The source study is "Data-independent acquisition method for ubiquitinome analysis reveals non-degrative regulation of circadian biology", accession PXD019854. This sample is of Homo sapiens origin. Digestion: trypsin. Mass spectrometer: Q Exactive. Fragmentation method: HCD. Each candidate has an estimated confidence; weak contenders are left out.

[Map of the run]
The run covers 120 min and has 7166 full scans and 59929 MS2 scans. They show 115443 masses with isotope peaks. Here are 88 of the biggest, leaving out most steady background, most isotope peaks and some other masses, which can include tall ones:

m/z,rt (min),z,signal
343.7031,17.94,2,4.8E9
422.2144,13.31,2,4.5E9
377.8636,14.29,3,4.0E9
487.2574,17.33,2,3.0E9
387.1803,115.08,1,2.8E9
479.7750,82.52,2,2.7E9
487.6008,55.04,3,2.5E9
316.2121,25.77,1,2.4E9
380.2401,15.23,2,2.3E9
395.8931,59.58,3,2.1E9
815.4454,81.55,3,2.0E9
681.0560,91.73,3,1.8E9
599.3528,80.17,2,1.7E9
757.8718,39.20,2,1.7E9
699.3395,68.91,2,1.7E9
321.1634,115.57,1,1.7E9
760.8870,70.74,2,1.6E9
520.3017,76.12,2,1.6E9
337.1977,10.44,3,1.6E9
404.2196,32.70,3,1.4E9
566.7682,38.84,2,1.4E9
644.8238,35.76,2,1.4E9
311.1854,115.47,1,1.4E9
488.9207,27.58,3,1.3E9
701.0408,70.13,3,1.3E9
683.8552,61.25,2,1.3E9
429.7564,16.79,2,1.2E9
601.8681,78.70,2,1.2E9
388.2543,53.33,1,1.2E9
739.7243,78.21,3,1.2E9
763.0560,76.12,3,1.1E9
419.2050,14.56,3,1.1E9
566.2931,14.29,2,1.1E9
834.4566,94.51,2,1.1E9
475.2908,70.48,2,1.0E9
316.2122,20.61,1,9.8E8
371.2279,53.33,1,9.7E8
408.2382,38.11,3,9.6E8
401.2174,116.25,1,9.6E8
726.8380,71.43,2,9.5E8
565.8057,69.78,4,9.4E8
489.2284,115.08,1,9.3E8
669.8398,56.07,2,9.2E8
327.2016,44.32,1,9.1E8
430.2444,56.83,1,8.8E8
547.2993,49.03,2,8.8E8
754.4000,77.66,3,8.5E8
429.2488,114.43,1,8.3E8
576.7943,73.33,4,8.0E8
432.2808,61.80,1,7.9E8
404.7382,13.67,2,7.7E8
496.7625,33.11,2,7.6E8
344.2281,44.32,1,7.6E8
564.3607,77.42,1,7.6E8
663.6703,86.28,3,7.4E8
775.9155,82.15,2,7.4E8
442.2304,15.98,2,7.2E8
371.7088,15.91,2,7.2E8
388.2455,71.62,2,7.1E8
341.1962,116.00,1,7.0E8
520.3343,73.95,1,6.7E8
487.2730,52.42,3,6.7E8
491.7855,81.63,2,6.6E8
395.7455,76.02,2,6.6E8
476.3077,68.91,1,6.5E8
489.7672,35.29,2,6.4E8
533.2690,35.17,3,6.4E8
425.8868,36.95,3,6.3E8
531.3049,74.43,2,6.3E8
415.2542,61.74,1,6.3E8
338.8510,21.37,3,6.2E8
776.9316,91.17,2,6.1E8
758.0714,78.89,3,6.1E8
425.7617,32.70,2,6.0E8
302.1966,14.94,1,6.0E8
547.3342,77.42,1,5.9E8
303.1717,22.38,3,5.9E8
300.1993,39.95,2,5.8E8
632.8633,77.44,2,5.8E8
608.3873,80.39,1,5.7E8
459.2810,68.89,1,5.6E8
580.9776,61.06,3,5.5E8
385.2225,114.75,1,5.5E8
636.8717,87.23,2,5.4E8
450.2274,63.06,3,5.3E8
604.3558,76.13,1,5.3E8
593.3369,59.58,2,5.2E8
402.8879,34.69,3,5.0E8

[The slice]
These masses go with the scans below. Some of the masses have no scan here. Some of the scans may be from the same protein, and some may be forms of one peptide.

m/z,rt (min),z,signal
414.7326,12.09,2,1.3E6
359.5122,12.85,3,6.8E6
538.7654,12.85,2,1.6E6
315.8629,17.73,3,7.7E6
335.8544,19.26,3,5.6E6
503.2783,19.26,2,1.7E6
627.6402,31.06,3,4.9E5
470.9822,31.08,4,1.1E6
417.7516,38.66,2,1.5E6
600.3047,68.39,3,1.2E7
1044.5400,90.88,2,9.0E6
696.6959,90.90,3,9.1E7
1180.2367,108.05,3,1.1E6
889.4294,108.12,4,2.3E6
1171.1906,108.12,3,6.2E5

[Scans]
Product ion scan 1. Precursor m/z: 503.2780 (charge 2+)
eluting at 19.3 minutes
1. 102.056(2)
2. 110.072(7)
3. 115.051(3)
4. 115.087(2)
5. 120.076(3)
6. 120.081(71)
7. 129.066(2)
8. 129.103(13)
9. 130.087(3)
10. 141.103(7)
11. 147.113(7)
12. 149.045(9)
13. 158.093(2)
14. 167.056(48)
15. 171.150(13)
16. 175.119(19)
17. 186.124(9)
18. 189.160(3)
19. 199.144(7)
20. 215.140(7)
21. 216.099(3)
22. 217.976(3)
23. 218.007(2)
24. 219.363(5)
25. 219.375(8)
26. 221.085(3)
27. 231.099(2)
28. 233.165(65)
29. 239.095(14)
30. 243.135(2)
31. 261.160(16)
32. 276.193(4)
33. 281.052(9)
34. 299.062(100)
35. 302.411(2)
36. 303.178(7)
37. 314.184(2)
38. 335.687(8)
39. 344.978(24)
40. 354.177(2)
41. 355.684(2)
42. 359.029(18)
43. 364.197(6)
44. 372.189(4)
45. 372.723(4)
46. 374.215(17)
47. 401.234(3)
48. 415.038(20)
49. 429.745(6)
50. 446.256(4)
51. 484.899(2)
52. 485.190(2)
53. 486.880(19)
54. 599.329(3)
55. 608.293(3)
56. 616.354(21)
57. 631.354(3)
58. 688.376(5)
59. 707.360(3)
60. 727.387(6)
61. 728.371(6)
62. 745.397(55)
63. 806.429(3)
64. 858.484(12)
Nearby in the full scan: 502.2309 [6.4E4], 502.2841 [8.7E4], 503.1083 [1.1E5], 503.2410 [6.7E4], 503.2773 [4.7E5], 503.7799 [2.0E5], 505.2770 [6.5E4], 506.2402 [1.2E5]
Marked peaks: y1 at 175.119; y2 at 303.178; y3 at 374.215; y4 at 616.354; y5 at 745.397; y6 at 858.484; y6++ at 429.745; b2 at 261.160; y1-NH3 at 158.093; y4-NH3 at 599.329; y5-H2O at 727.387; y5-NH3 at 728.371; y5-H2O++ at 364.197; b3-H2O at 372.189; a2 at 233.165; internal LE-CO at 215.140; internal LE at 243.135; internal K[GG]A at 314.184; Imm-E at 102.056; Imm-F at 120.081
Call: FLEK[GG]AQR (98%)
Source protein: DnaJ homolog subfamily B member 12 (DNAJB12, Q9NXW2)

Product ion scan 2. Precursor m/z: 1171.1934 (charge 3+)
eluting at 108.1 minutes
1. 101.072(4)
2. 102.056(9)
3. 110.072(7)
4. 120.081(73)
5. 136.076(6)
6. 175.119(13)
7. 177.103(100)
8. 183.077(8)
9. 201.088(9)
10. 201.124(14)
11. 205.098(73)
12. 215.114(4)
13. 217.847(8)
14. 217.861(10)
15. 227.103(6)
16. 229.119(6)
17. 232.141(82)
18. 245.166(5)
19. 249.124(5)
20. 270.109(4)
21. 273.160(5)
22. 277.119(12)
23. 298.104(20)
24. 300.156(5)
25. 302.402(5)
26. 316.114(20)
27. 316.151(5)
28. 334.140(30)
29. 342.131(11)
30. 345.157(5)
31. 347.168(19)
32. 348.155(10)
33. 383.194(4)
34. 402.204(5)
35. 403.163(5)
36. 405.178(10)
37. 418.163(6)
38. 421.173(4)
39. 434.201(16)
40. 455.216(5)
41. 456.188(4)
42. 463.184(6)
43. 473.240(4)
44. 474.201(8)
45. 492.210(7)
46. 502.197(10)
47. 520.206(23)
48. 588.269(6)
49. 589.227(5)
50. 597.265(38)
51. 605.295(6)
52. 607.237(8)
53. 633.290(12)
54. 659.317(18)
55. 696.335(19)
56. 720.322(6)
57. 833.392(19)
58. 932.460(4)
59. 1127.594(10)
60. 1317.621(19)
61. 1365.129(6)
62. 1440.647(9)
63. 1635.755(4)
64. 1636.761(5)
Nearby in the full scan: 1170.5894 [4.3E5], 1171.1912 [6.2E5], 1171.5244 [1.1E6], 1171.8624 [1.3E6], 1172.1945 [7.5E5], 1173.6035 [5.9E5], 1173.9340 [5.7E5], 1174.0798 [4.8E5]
Marked peaks: y1 at 175.119; y2 at 232.141; y3 at 347.168; y4 at 434.201; y5 at 597.265; y6 at 696.335; y7 at 833.392; y8 at 932.460; y12 at 1317.621; y12++ at 659.317; y16 at 1635.755; b2 at 205.098; b3 at 334.140; b4 at 405.178; b5 at 520.206; b6 at 633.290; b7 at 720.322; y2-NH3 at 215.114; b5-H2O at 502.197; a2 at 177.103; a5 at 492.210; a6 at 605.295; internal EA-H2O at 183.077; internal EA at 201.088; internal IS at 201.124; internal PE at 227.103; internal DI at 229.119; internal FE-CO at 249.124; internal FE at 277.119; internal EAD-H2O at 298.104; internal ADI at 300.156; internal EAD at 316.114; internal DIS at 316.151; internal PED at 342.131; internal FEA at 348.155; internal PEDL at 455.216; internal FEAD at 463.184; Imm-E at 102.056; Imm-H at 110.072; Imm-F at 120.081; Imm-Y at 136.076; y16 iso1 at 1636.761
Call: GFEADISPEDLFNM[Oxidation]FFGGGFPSSNVHVYSN[Deamidated]GR (98%)
Source protein: DnaJ homolog subfamily B member 12 (DNAJB12, Q9NXW2)

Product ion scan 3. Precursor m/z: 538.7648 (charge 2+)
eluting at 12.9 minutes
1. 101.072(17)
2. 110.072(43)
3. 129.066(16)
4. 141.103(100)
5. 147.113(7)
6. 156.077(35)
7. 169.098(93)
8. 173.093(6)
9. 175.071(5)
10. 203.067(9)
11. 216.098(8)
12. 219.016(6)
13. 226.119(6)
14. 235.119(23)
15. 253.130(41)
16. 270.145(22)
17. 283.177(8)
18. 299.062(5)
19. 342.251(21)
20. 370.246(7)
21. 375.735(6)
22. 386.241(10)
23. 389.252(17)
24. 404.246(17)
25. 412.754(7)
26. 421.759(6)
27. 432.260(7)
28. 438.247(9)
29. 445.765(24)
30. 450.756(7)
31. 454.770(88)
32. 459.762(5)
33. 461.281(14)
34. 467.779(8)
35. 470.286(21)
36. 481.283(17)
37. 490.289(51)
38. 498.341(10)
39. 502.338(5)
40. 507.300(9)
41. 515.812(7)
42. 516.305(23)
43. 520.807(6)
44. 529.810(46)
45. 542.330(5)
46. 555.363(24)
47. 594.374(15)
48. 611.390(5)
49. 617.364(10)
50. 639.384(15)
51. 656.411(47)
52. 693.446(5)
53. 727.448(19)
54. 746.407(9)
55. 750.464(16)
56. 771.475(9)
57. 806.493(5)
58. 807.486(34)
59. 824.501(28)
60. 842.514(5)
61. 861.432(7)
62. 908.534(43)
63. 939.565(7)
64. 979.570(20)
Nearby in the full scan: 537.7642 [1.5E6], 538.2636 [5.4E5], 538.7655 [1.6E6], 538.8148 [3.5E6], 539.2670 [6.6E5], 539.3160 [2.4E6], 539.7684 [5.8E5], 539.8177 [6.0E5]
Marked peaks: y1 at 147.113; y2 at 389.252; y3 at 502.338; y4 at 617.364; y5 at 746.407; y6 at 861.432; b2 at 129.066; b3 at 216.098; a2 at 101.072
Call: GASDEDLK[GG]K (45%); else GASDEDIK[GG]K (45%)
Source protein: DnaJ homolog subfamily B member 12 (DNAJB12, Q9NXW2) (or a close relative)

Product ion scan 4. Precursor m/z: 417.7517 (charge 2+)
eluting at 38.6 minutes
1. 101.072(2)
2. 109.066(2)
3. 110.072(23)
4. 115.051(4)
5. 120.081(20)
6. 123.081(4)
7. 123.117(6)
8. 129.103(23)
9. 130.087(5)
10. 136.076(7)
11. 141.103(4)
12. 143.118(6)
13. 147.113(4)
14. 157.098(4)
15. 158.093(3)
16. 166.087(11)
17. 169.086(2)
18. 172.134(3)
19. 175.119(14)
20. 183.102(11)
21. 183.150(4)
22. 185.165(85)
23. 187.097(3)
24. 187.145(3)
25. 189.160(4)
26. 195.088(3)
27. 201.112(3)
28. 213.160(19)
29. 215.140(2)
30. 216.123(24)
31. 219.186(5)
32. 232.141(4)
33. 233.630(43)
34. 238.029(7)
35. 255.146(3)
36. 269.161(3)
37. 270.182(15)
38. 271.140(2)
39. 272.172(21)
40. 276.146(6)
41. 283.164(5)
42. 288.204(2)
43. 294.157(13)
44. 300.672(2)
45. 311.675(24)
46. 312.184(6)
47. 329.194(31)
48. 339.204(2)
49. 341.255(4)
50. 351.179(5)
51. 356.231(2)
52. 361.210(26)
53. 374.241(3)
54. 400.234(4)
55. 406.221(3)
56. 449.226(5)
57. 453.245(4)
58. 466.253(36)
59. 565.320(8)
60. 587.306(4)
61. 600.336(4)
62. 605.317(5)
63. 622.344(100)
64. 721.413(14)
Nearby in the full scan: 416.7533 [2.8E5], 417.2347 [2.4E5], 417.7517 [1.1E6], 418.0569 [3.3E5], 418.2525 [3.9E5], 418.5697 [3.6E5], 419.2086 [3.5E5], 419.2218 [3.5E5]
Marked peaks: y1 at 175.119; y2 at 272.172; y3 at 329.194; y4 at 466.253; y4++ at 233.630; y5 at 565.320; y5++ at 283.164; y6 at 622.344; y6++ at 311.675; y7 at 721.413; y7++ at 361.210; b2 at 213.160; b3 at 270.182; y1-NH3 at 158.093; y2-NH3 at 255.146; y4-NH3 at 449.226; y6-NH3 at 605.317; a2 at 185.165; internal VG-CO at 129.103; internal VG at 157.098; internal HG at 195.088; internal GVH at 294.157; internal GVHG at 351.179; Imm-H at 110.072
Call: LVGVHGPR (99%)
Source protein: Filamin-A (FLNA, P21333)

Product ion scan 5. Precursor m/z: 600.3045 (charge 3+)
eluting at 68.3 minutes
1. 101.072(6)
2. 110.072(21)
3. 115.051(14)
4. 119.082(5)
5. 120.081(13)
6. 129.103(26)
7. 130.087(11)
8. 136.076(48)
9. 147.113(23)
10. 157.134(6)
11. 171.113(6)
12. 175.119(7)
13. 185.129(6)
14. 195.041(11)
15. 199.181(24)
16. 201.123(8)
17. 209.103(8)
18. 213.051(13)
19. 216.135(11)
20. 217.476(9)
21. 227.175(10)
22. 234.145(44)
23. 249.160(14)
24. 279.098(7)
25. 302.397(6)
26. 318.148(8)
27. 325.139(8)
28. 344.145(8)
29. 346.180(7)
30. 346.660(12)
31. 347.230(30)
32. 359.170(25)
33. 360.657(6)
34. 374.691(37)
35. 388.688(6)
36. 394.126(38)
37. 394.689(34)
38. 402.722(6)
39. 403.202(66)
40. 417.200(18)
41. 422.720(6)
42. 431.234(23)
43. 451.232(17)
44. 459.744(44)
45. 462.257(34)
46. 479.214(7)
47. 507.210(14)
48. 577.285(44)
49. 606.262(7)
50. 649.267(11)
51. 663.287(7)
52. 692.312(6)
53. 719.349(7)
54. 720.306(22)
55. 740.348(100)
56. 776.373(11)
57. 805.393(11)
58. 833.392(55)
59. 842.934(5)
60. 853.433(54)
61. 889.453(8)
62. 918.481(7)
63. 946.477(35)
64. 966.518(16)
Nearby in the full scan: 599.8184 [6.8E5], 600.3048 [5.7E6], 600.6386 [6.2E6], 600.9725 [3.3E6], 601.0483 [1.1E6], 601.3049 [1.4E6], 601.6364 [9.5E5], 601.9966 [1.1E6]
Marked peaks: none
Call: unassigned

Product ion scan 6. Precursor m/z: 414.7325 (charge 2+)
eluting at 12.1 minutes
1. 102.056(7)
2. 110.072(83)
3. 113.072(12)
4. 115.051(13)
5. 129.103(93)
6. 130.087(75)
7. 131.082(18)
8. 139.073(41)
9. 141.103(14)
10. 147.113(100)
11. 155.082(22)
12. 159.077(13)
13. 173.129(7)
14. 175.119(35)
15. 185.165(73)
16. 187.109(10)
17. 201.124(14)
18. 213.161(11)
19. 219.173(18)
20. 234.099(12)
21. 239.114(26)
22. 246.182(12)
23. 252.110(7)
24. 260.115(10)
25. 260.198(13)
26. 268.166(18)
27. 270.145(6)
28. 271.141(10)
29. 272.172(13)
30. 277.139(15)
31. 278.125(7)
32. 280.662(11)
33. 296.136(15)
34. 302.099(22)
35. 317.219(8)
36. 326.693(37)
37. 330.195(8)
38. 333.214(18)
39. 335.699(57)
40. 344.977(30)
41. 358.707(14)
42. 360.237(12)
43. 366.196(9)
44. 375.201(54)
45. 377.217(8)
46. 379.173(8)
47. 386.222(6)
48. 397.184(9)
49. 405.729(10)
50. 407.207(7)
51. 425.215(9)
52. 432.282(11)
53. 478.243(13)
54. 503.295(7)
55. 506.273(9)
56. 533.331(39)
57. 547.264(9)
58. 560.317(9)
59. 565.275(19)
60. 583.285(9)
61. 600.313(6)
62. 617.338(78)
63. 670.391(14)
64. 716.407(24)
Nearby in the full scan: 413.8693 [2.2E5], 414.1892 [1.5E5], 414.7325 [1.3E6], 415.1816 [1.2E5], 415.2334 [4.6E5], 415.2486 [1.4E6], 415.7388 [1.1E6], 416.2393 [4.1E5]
Marked peaks: y1 at 147.113; y2 at 246.182; y3 at 333.214; y4 at 432.282; y5 at 533.331; y6 at 670.391; y6++ at 335.699; y7++ at 386.222; b2 at 159.077; b3 at 296.136; b4 at 397.184; b6 at 583.285; y1-H2O at 129.103; y1-NH3 at 130.087; y6-H2O++ at 326.693; y7-H2O++ at 377.217; b3-H2O at 278.125; b4-H2O at 379.173; b5-H2O at 478.243; b6-H2O at 565.275; a2 at 131.082; precursor-H2O++ at 405.729; internal TV-CO at 173.129; internal VS at 187.109; internal TV at 201.124; internal TH at 239.114; internal HTVS at 425.215; Imm-H at 110.072
Call: GTHTVSVK (99%)
Source protein: Filamin-A (FLNA, P21333)

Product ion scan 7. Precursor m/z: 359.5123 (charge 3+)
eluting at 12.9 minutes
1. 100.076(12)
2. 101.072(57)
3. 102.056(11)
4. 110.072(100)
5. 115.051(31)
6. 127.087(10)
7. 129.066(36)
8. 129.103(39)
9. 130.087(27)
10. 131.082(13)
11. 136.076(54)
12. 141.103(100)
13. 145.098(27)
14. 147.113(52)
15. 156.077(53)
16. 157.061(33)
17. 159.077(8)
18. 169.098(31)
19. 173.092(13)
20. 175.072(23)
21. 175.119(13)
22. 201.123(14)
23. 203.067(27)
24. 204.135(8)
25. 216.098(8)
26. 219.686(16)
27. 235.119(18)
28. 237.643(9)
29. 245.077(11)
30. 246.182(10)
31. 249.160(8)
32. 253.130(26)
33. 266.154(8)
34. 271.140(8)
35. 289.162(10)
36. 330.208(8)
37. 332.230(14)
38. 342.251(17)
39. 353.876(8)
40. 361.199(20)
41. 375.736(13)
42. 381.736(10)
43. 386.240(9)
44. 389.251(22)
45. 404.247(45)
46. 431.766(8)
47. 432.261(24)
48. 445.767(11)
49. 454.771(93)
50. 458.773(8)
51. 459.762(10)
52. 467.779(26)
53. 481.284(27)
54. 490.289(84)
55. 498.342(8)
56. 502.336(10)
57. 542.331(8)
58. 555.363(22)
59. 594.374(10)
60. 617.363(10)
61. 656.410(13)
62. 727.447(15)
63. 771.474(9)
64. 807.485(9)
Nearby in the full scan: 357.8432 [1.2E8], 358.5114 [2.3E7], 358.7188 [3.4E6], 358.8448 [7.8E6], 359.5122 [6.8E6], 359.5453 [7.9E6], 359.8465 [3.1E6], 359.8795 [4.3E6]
Marked peaks: y1 at 147.113; y2 at 389.251; y3 at 502.336; y4 at 617.363; b2 at 129.066; b3 at 216.098; y1-H2O at 129.103; y1-NH3 at 130.087; a2 at 101.072; Imm-E at 102.056
Call: GASDEDLK[GG]K (45%); else GASDEDIK[GG]K (45%)
Source protein: DnaJ homolog subfamily B member 12 (DNAJB12, Q9NXW2) (or a close relative)

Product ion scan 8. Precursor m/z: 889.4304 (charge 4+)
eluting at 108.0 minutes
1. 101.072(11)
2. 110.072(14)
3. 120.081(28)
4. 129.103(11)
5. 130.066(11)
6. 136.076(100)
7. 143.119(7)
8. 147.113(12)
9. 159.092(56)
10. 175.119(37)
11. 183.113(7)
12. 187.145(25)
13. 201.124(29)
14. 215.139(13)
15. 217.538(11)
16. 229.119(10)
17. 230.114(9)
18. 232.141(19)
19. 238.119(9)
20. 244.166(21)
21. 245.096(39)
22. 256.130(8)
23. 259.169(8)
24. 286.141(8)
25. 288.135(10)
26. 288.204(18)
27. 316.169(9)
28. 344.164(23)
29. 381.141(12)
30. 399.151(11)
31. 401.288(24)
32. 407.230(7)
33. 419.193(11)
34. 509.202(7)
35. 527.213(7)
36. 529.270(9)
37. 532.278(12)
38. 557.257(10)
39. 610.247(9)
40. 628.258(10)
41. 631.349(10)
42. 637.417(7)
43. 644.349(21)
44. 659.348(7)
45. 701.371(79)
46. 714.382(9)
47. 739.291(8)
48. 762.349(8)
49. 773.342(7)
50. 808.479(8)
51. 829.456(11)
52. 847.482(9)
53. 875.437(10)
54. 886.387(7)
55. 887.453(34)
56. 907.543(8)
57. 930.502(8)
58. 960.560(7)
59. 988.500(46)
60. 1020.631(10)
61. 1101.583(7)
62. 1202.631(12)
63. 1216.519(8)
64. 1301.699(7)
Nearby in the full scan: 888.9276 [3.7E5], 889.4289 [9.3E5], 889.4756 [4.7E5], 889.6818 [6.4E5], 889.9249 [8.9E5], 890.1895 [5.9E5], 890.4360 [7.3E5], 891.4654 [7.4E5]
Marked peaks: y1 at 175.119; y2 at 232.141; y6 at 644.349; y7 at 701.371; y8 at 887.453; y9 at 988.500; y10 at 1101.583; y11 at 1202.631; y12 at 1301.699; b2 at 229.119; b3 at 286.141; b6 at 557.257; b11 at 1216.519; a2 at 201.124; internal TI-CO at 187.145; internal TI at 215.139; internal PGT-H2O at 238.119; internal PM[Oxidation] at 245.096; internal PGT at 256.130; internal TW at 288.135; internal PM[Oxidation]V at 344.164; internal PGTY at 419.193; internal PGTYI at 532.278; internal PGTYIV at 631.349; Imm-Q at 101.072; Imm-F at 120.081; Imm-Y at 136.076; Imm-W at 159.092
Call: DLGDGVYGFEYYPM[Oxidation]VPGTYIVTITWGGQNIGR (90%)
Source protein: Filamin-A (FLNA, P21333)

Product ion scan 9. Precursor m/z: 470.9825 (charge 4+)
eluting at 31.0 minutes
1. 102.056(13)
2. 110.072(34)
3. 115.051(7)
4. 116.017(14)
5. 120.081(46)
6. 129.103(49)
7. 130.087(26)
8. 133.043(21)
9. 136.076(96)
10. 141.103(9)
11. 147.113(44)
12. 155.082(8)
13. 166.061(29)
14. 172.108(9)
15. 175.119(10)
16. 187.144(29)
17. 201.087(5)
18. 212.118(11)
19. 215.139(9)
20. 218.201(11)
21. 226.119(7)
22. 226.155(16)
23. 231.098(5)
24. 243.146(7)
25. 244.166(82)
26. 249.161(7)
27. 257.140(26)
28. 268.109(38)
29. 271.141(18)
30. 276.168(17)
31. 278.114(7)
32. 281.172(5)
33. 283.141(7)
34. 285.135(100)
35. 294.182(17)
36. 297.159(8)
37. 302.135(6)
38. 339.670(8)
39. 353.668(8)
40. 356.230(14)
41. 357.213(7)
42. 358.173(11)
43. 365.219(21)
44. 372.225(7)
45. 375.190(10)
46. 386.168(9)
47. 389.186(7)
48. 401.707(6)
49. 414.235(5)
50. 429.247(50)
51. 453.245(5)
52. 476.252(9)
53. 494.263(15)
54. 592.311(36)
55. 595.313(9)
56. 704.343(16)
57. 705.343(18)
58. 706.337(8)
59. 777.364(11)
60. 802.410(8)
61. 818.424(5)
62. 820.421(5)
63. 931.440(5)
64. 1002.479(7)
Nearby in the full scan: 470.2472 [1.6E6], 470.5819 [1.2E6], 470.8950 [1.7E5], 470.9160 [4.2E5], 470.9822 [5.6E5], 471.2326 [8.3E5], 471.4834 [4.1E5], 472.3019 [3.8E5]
Marked peaks: y1 at 147.113; y2 at 294.182; y3 at 365.219; y4 at 494.263; y5 at 595.313; y8 at 820.421; b2 at 285.135; y1-H2O at 129.103; y1-NH3 at 130.087; y4-H2O at 476.252; y7-NH3 at 706.337; y8-H2O at 802.410; y8-H2O++ at 401.707; a2 at 257.140; internal APG at 226.119; internal ATE at 302.135; internal PDK[GG]NHA at 777.364; Imm-E at 102.056; Imm-H at 110.072; Imm-F at 120.081
Call: FHPDK[GG]NHAPGATEAFK (90%)
Source protein: DnaJ homolog subfamily B member 12 (DNAJB12, Q9NXW2)

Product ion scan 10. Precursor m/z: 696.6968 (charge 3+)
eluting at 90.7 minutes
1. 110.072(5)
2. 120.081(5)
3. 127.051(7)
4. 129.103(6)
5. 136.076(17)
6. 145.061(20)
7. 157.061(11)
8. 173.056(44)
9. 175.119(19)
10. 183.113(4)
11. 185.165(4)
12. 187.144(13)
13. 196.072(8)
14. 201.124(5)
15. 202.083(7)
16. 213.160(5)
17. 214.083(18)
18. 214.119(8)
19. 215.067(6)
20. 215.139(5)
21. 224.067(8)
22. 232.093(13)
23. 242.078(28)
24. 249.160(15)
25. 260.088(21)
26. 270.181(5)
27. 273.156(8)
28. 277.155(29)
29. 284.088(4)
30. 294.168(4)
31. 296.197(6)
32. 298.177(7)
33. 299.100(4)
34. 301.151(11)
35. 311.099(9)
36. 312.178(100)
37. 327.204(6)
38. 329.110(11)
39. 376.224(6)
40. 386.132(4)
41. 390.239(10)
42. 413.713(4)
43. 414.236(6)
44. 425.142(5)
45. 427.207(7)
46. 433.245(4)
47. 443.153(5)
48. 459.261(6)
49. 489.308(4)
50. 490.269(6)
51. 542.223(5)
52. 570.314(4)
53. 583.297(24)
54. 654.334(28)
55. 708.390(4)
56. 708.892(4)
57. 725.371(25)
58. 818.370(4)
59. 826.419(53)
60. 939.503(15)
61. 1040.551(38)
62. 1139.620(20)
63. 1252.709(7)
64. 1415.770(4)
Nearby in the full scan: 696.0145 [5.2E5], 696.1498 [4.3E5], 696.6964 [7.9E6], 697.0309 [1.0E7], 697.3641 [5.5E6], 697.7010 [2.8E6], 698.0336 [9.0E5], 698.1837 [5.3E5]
Marked peaks: y1 at 175.119; y2 at 312.178; y3 at 427.207; y5 at 583.297; y6 at 654.334; y7 at 725.371; y8 at 826.419; y8++ at 413.713; y9 at 939.503; y10 at 1040.551; y11 at 1139.620; y11++ at 570.314; y12 at 1252.709; y13 at 1415.770; y13++ at 708.390; b2 at 173.056; b3 at 260.088; y2-H2O at 294.168; b3-H2O at 242.078; b4-H2O at 329.110; b5-H2O at 386.132; b6-H2O at 443.153; b7-H2O at 542.223; b9-H2O at 818.370; a2 at 145.061; a3 at 232.093; internal VT-H2O at 183.113; internal VI-CO at 185.165; internal TI-CO at 187.144; internal VT at 201.124; internal SGG at 202.083; internal VI at 213.160; internal GGV at 214.119; internal TI at 215.139; internal IY-CO at 249.160; internal GVI at 270.181; internal IY at 277.155; internal SGGV at 301.151; internal GGVI at 327.204; internal VIY at 376.224; internal IYL at 390.239; internal GVIY at 433.245; internal VIYL at 489.308; Imm-H at 110.072; Imm-Y at 136.076; y13++ iso1 at 708.892
Call: DGSSGGVIYLVTITAAGVDHR (99%)
Source protein: Proteasome subunit beta type-9 (PSMB9, P28065)

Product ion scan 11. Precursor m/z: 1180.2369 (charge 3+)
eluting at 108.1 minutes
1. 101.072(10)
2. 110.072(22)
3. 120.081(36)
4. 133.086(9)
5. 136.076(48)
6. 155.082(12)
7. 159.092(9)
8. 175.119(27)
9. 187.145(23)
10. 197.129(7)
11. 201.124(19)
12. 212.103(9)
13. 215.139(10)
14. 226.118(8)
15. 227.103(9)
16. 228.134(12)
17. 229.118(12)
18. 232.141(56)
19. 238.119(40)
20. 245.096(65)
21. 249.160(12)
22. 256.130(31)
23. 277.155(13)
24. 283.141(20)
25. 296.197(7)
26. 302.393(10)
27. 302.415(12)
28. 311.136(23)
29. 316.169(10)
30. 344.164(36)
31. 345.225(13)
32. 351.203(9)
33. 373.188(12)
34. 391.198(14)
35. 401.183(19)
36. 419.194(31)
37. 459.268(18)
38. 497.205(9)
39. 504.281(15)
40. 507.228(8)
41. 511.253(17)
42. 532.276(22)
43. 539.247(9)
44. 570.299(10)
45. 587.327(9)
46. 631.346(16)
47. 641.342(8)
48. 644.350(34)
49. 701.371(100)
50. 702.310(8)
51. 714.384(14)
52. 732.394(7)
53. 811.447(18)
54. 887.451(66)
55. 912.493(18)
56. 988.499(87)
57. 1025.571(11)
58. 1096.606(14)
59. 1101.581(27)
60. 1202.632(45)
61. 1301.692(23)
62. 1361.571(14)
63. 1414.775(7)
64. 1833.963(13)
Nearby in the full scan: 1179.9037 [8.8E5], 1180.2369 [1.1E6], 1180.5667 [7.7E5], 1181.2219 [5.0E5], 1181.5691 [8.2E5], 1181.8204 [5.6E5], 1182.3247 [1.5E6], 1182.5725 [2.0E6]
Compared with scan 8, the neutral mass is about 16.00 Da lighter. Shared peaks include scan 8's y2, y6, y7, y8, y9, y10, y11 and y12.
Marked peaks: y1 at 175.119; y2 at 232.141; y3 at 345.225; y4 at 459.268; y5 at 587.327; y6 at 644.350; y7 at 701.371; y8 at 887.451; y9 at 988.499; y10 at 1101.581; y11 at 1202.632; y12 at 1301.692; y13 at 1414.775; b2 at 229.118; y5-NH3 at 570.299; b6-H2O at 539.247; b7-H2O at 702.310; b12-H2O at 1361.571; a2 at 201.124; internal PG at 155.082; internal TI-CO at 187.145; internal VP at 197.129; internal TI at 215.139; internal NI at 228.134; internal PGT-H2O at 238.119; internal YI-CO at 249.160; internal PGT at 256.130; internal YI at 277.155; internal PGTY at 419.194; internal YGFE at 497.205; internal PGTYI at 532.276; internal PGTYIV at 631.346; Imm-Q at 101.072; Imm-F at 120.081; Imm-Y at 136.076; Imm-W at 159.092
Call: DLGDGVYGFEYYPMVPGTYIVTITWGGQNIGR (90%)
Source protein: Filamin-A (FLNA, P21333)

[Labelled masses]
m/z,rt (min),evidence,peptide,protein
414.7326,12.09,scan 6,GTHTVSVK,FLNA
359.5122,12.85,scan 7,GASDEDLK[GG]K (I or L uncertain),DNAJB12 (or a close relative)
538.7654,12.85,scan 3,GASDEDLK[GG]K (I or L uncertain),DNAJB12 (or a close relative)
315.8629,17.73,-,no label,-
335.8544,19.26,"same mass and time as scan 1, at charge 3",FLEK[GG]AQR,DNAJB12
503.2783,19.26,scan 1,FLEK[GG]AQR,DNAJB12
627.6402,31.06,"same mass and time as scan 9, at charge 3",FHPDK[GG]NHAPGATEAFK,DNAJB12
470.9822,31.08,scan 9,FHPDK[GG]NHAPGATEAFK,DNAJB12
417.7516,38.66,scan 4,LVGVHGPR,FLNA
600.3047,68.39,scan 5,no label,-
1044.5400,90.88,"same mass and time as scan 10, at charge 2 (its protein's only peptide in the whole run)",DGSSGGVIYLVTITAAGVDHR,PSMB9 (rests on one peptide)
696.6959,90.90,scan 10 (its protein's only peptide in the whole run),DGSSGGVIYLVTITAAGVDHR,PSMB9 (rests on one peptide)
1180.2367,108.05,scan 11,DLGDGVYGFEYYPMVPGTYIVTITWGGQNIGR,FLNA
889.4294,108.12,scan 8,DLGDGVYGFEYYPM[Oxidation]VPGTYIVTITWGGQNIGR,FLNA
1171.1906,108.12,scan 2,GFEADISPEDLFNM[Oxidation]FFGGGFPSSNVHVYSN[Deamidated]GR,DNAJB12

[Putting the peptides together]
- Scans 1, 2, 3, 7 and 9: 4 peptides of DnaJ homolog subfamily B member 12 (DNAJB12, Q9NXW2). These scans cover residues 30-36, 120-128, 137-152 and 193-224 of its 375 residues. 1 of the peptides could also come from a close relative.
- Scans 4, 6, 8 and 11: 3 peptides of Filamin-A (FLNA, P21333). These scans cover residues 532-563, 2208-2215 and 2591-2598 of its 2647 residues.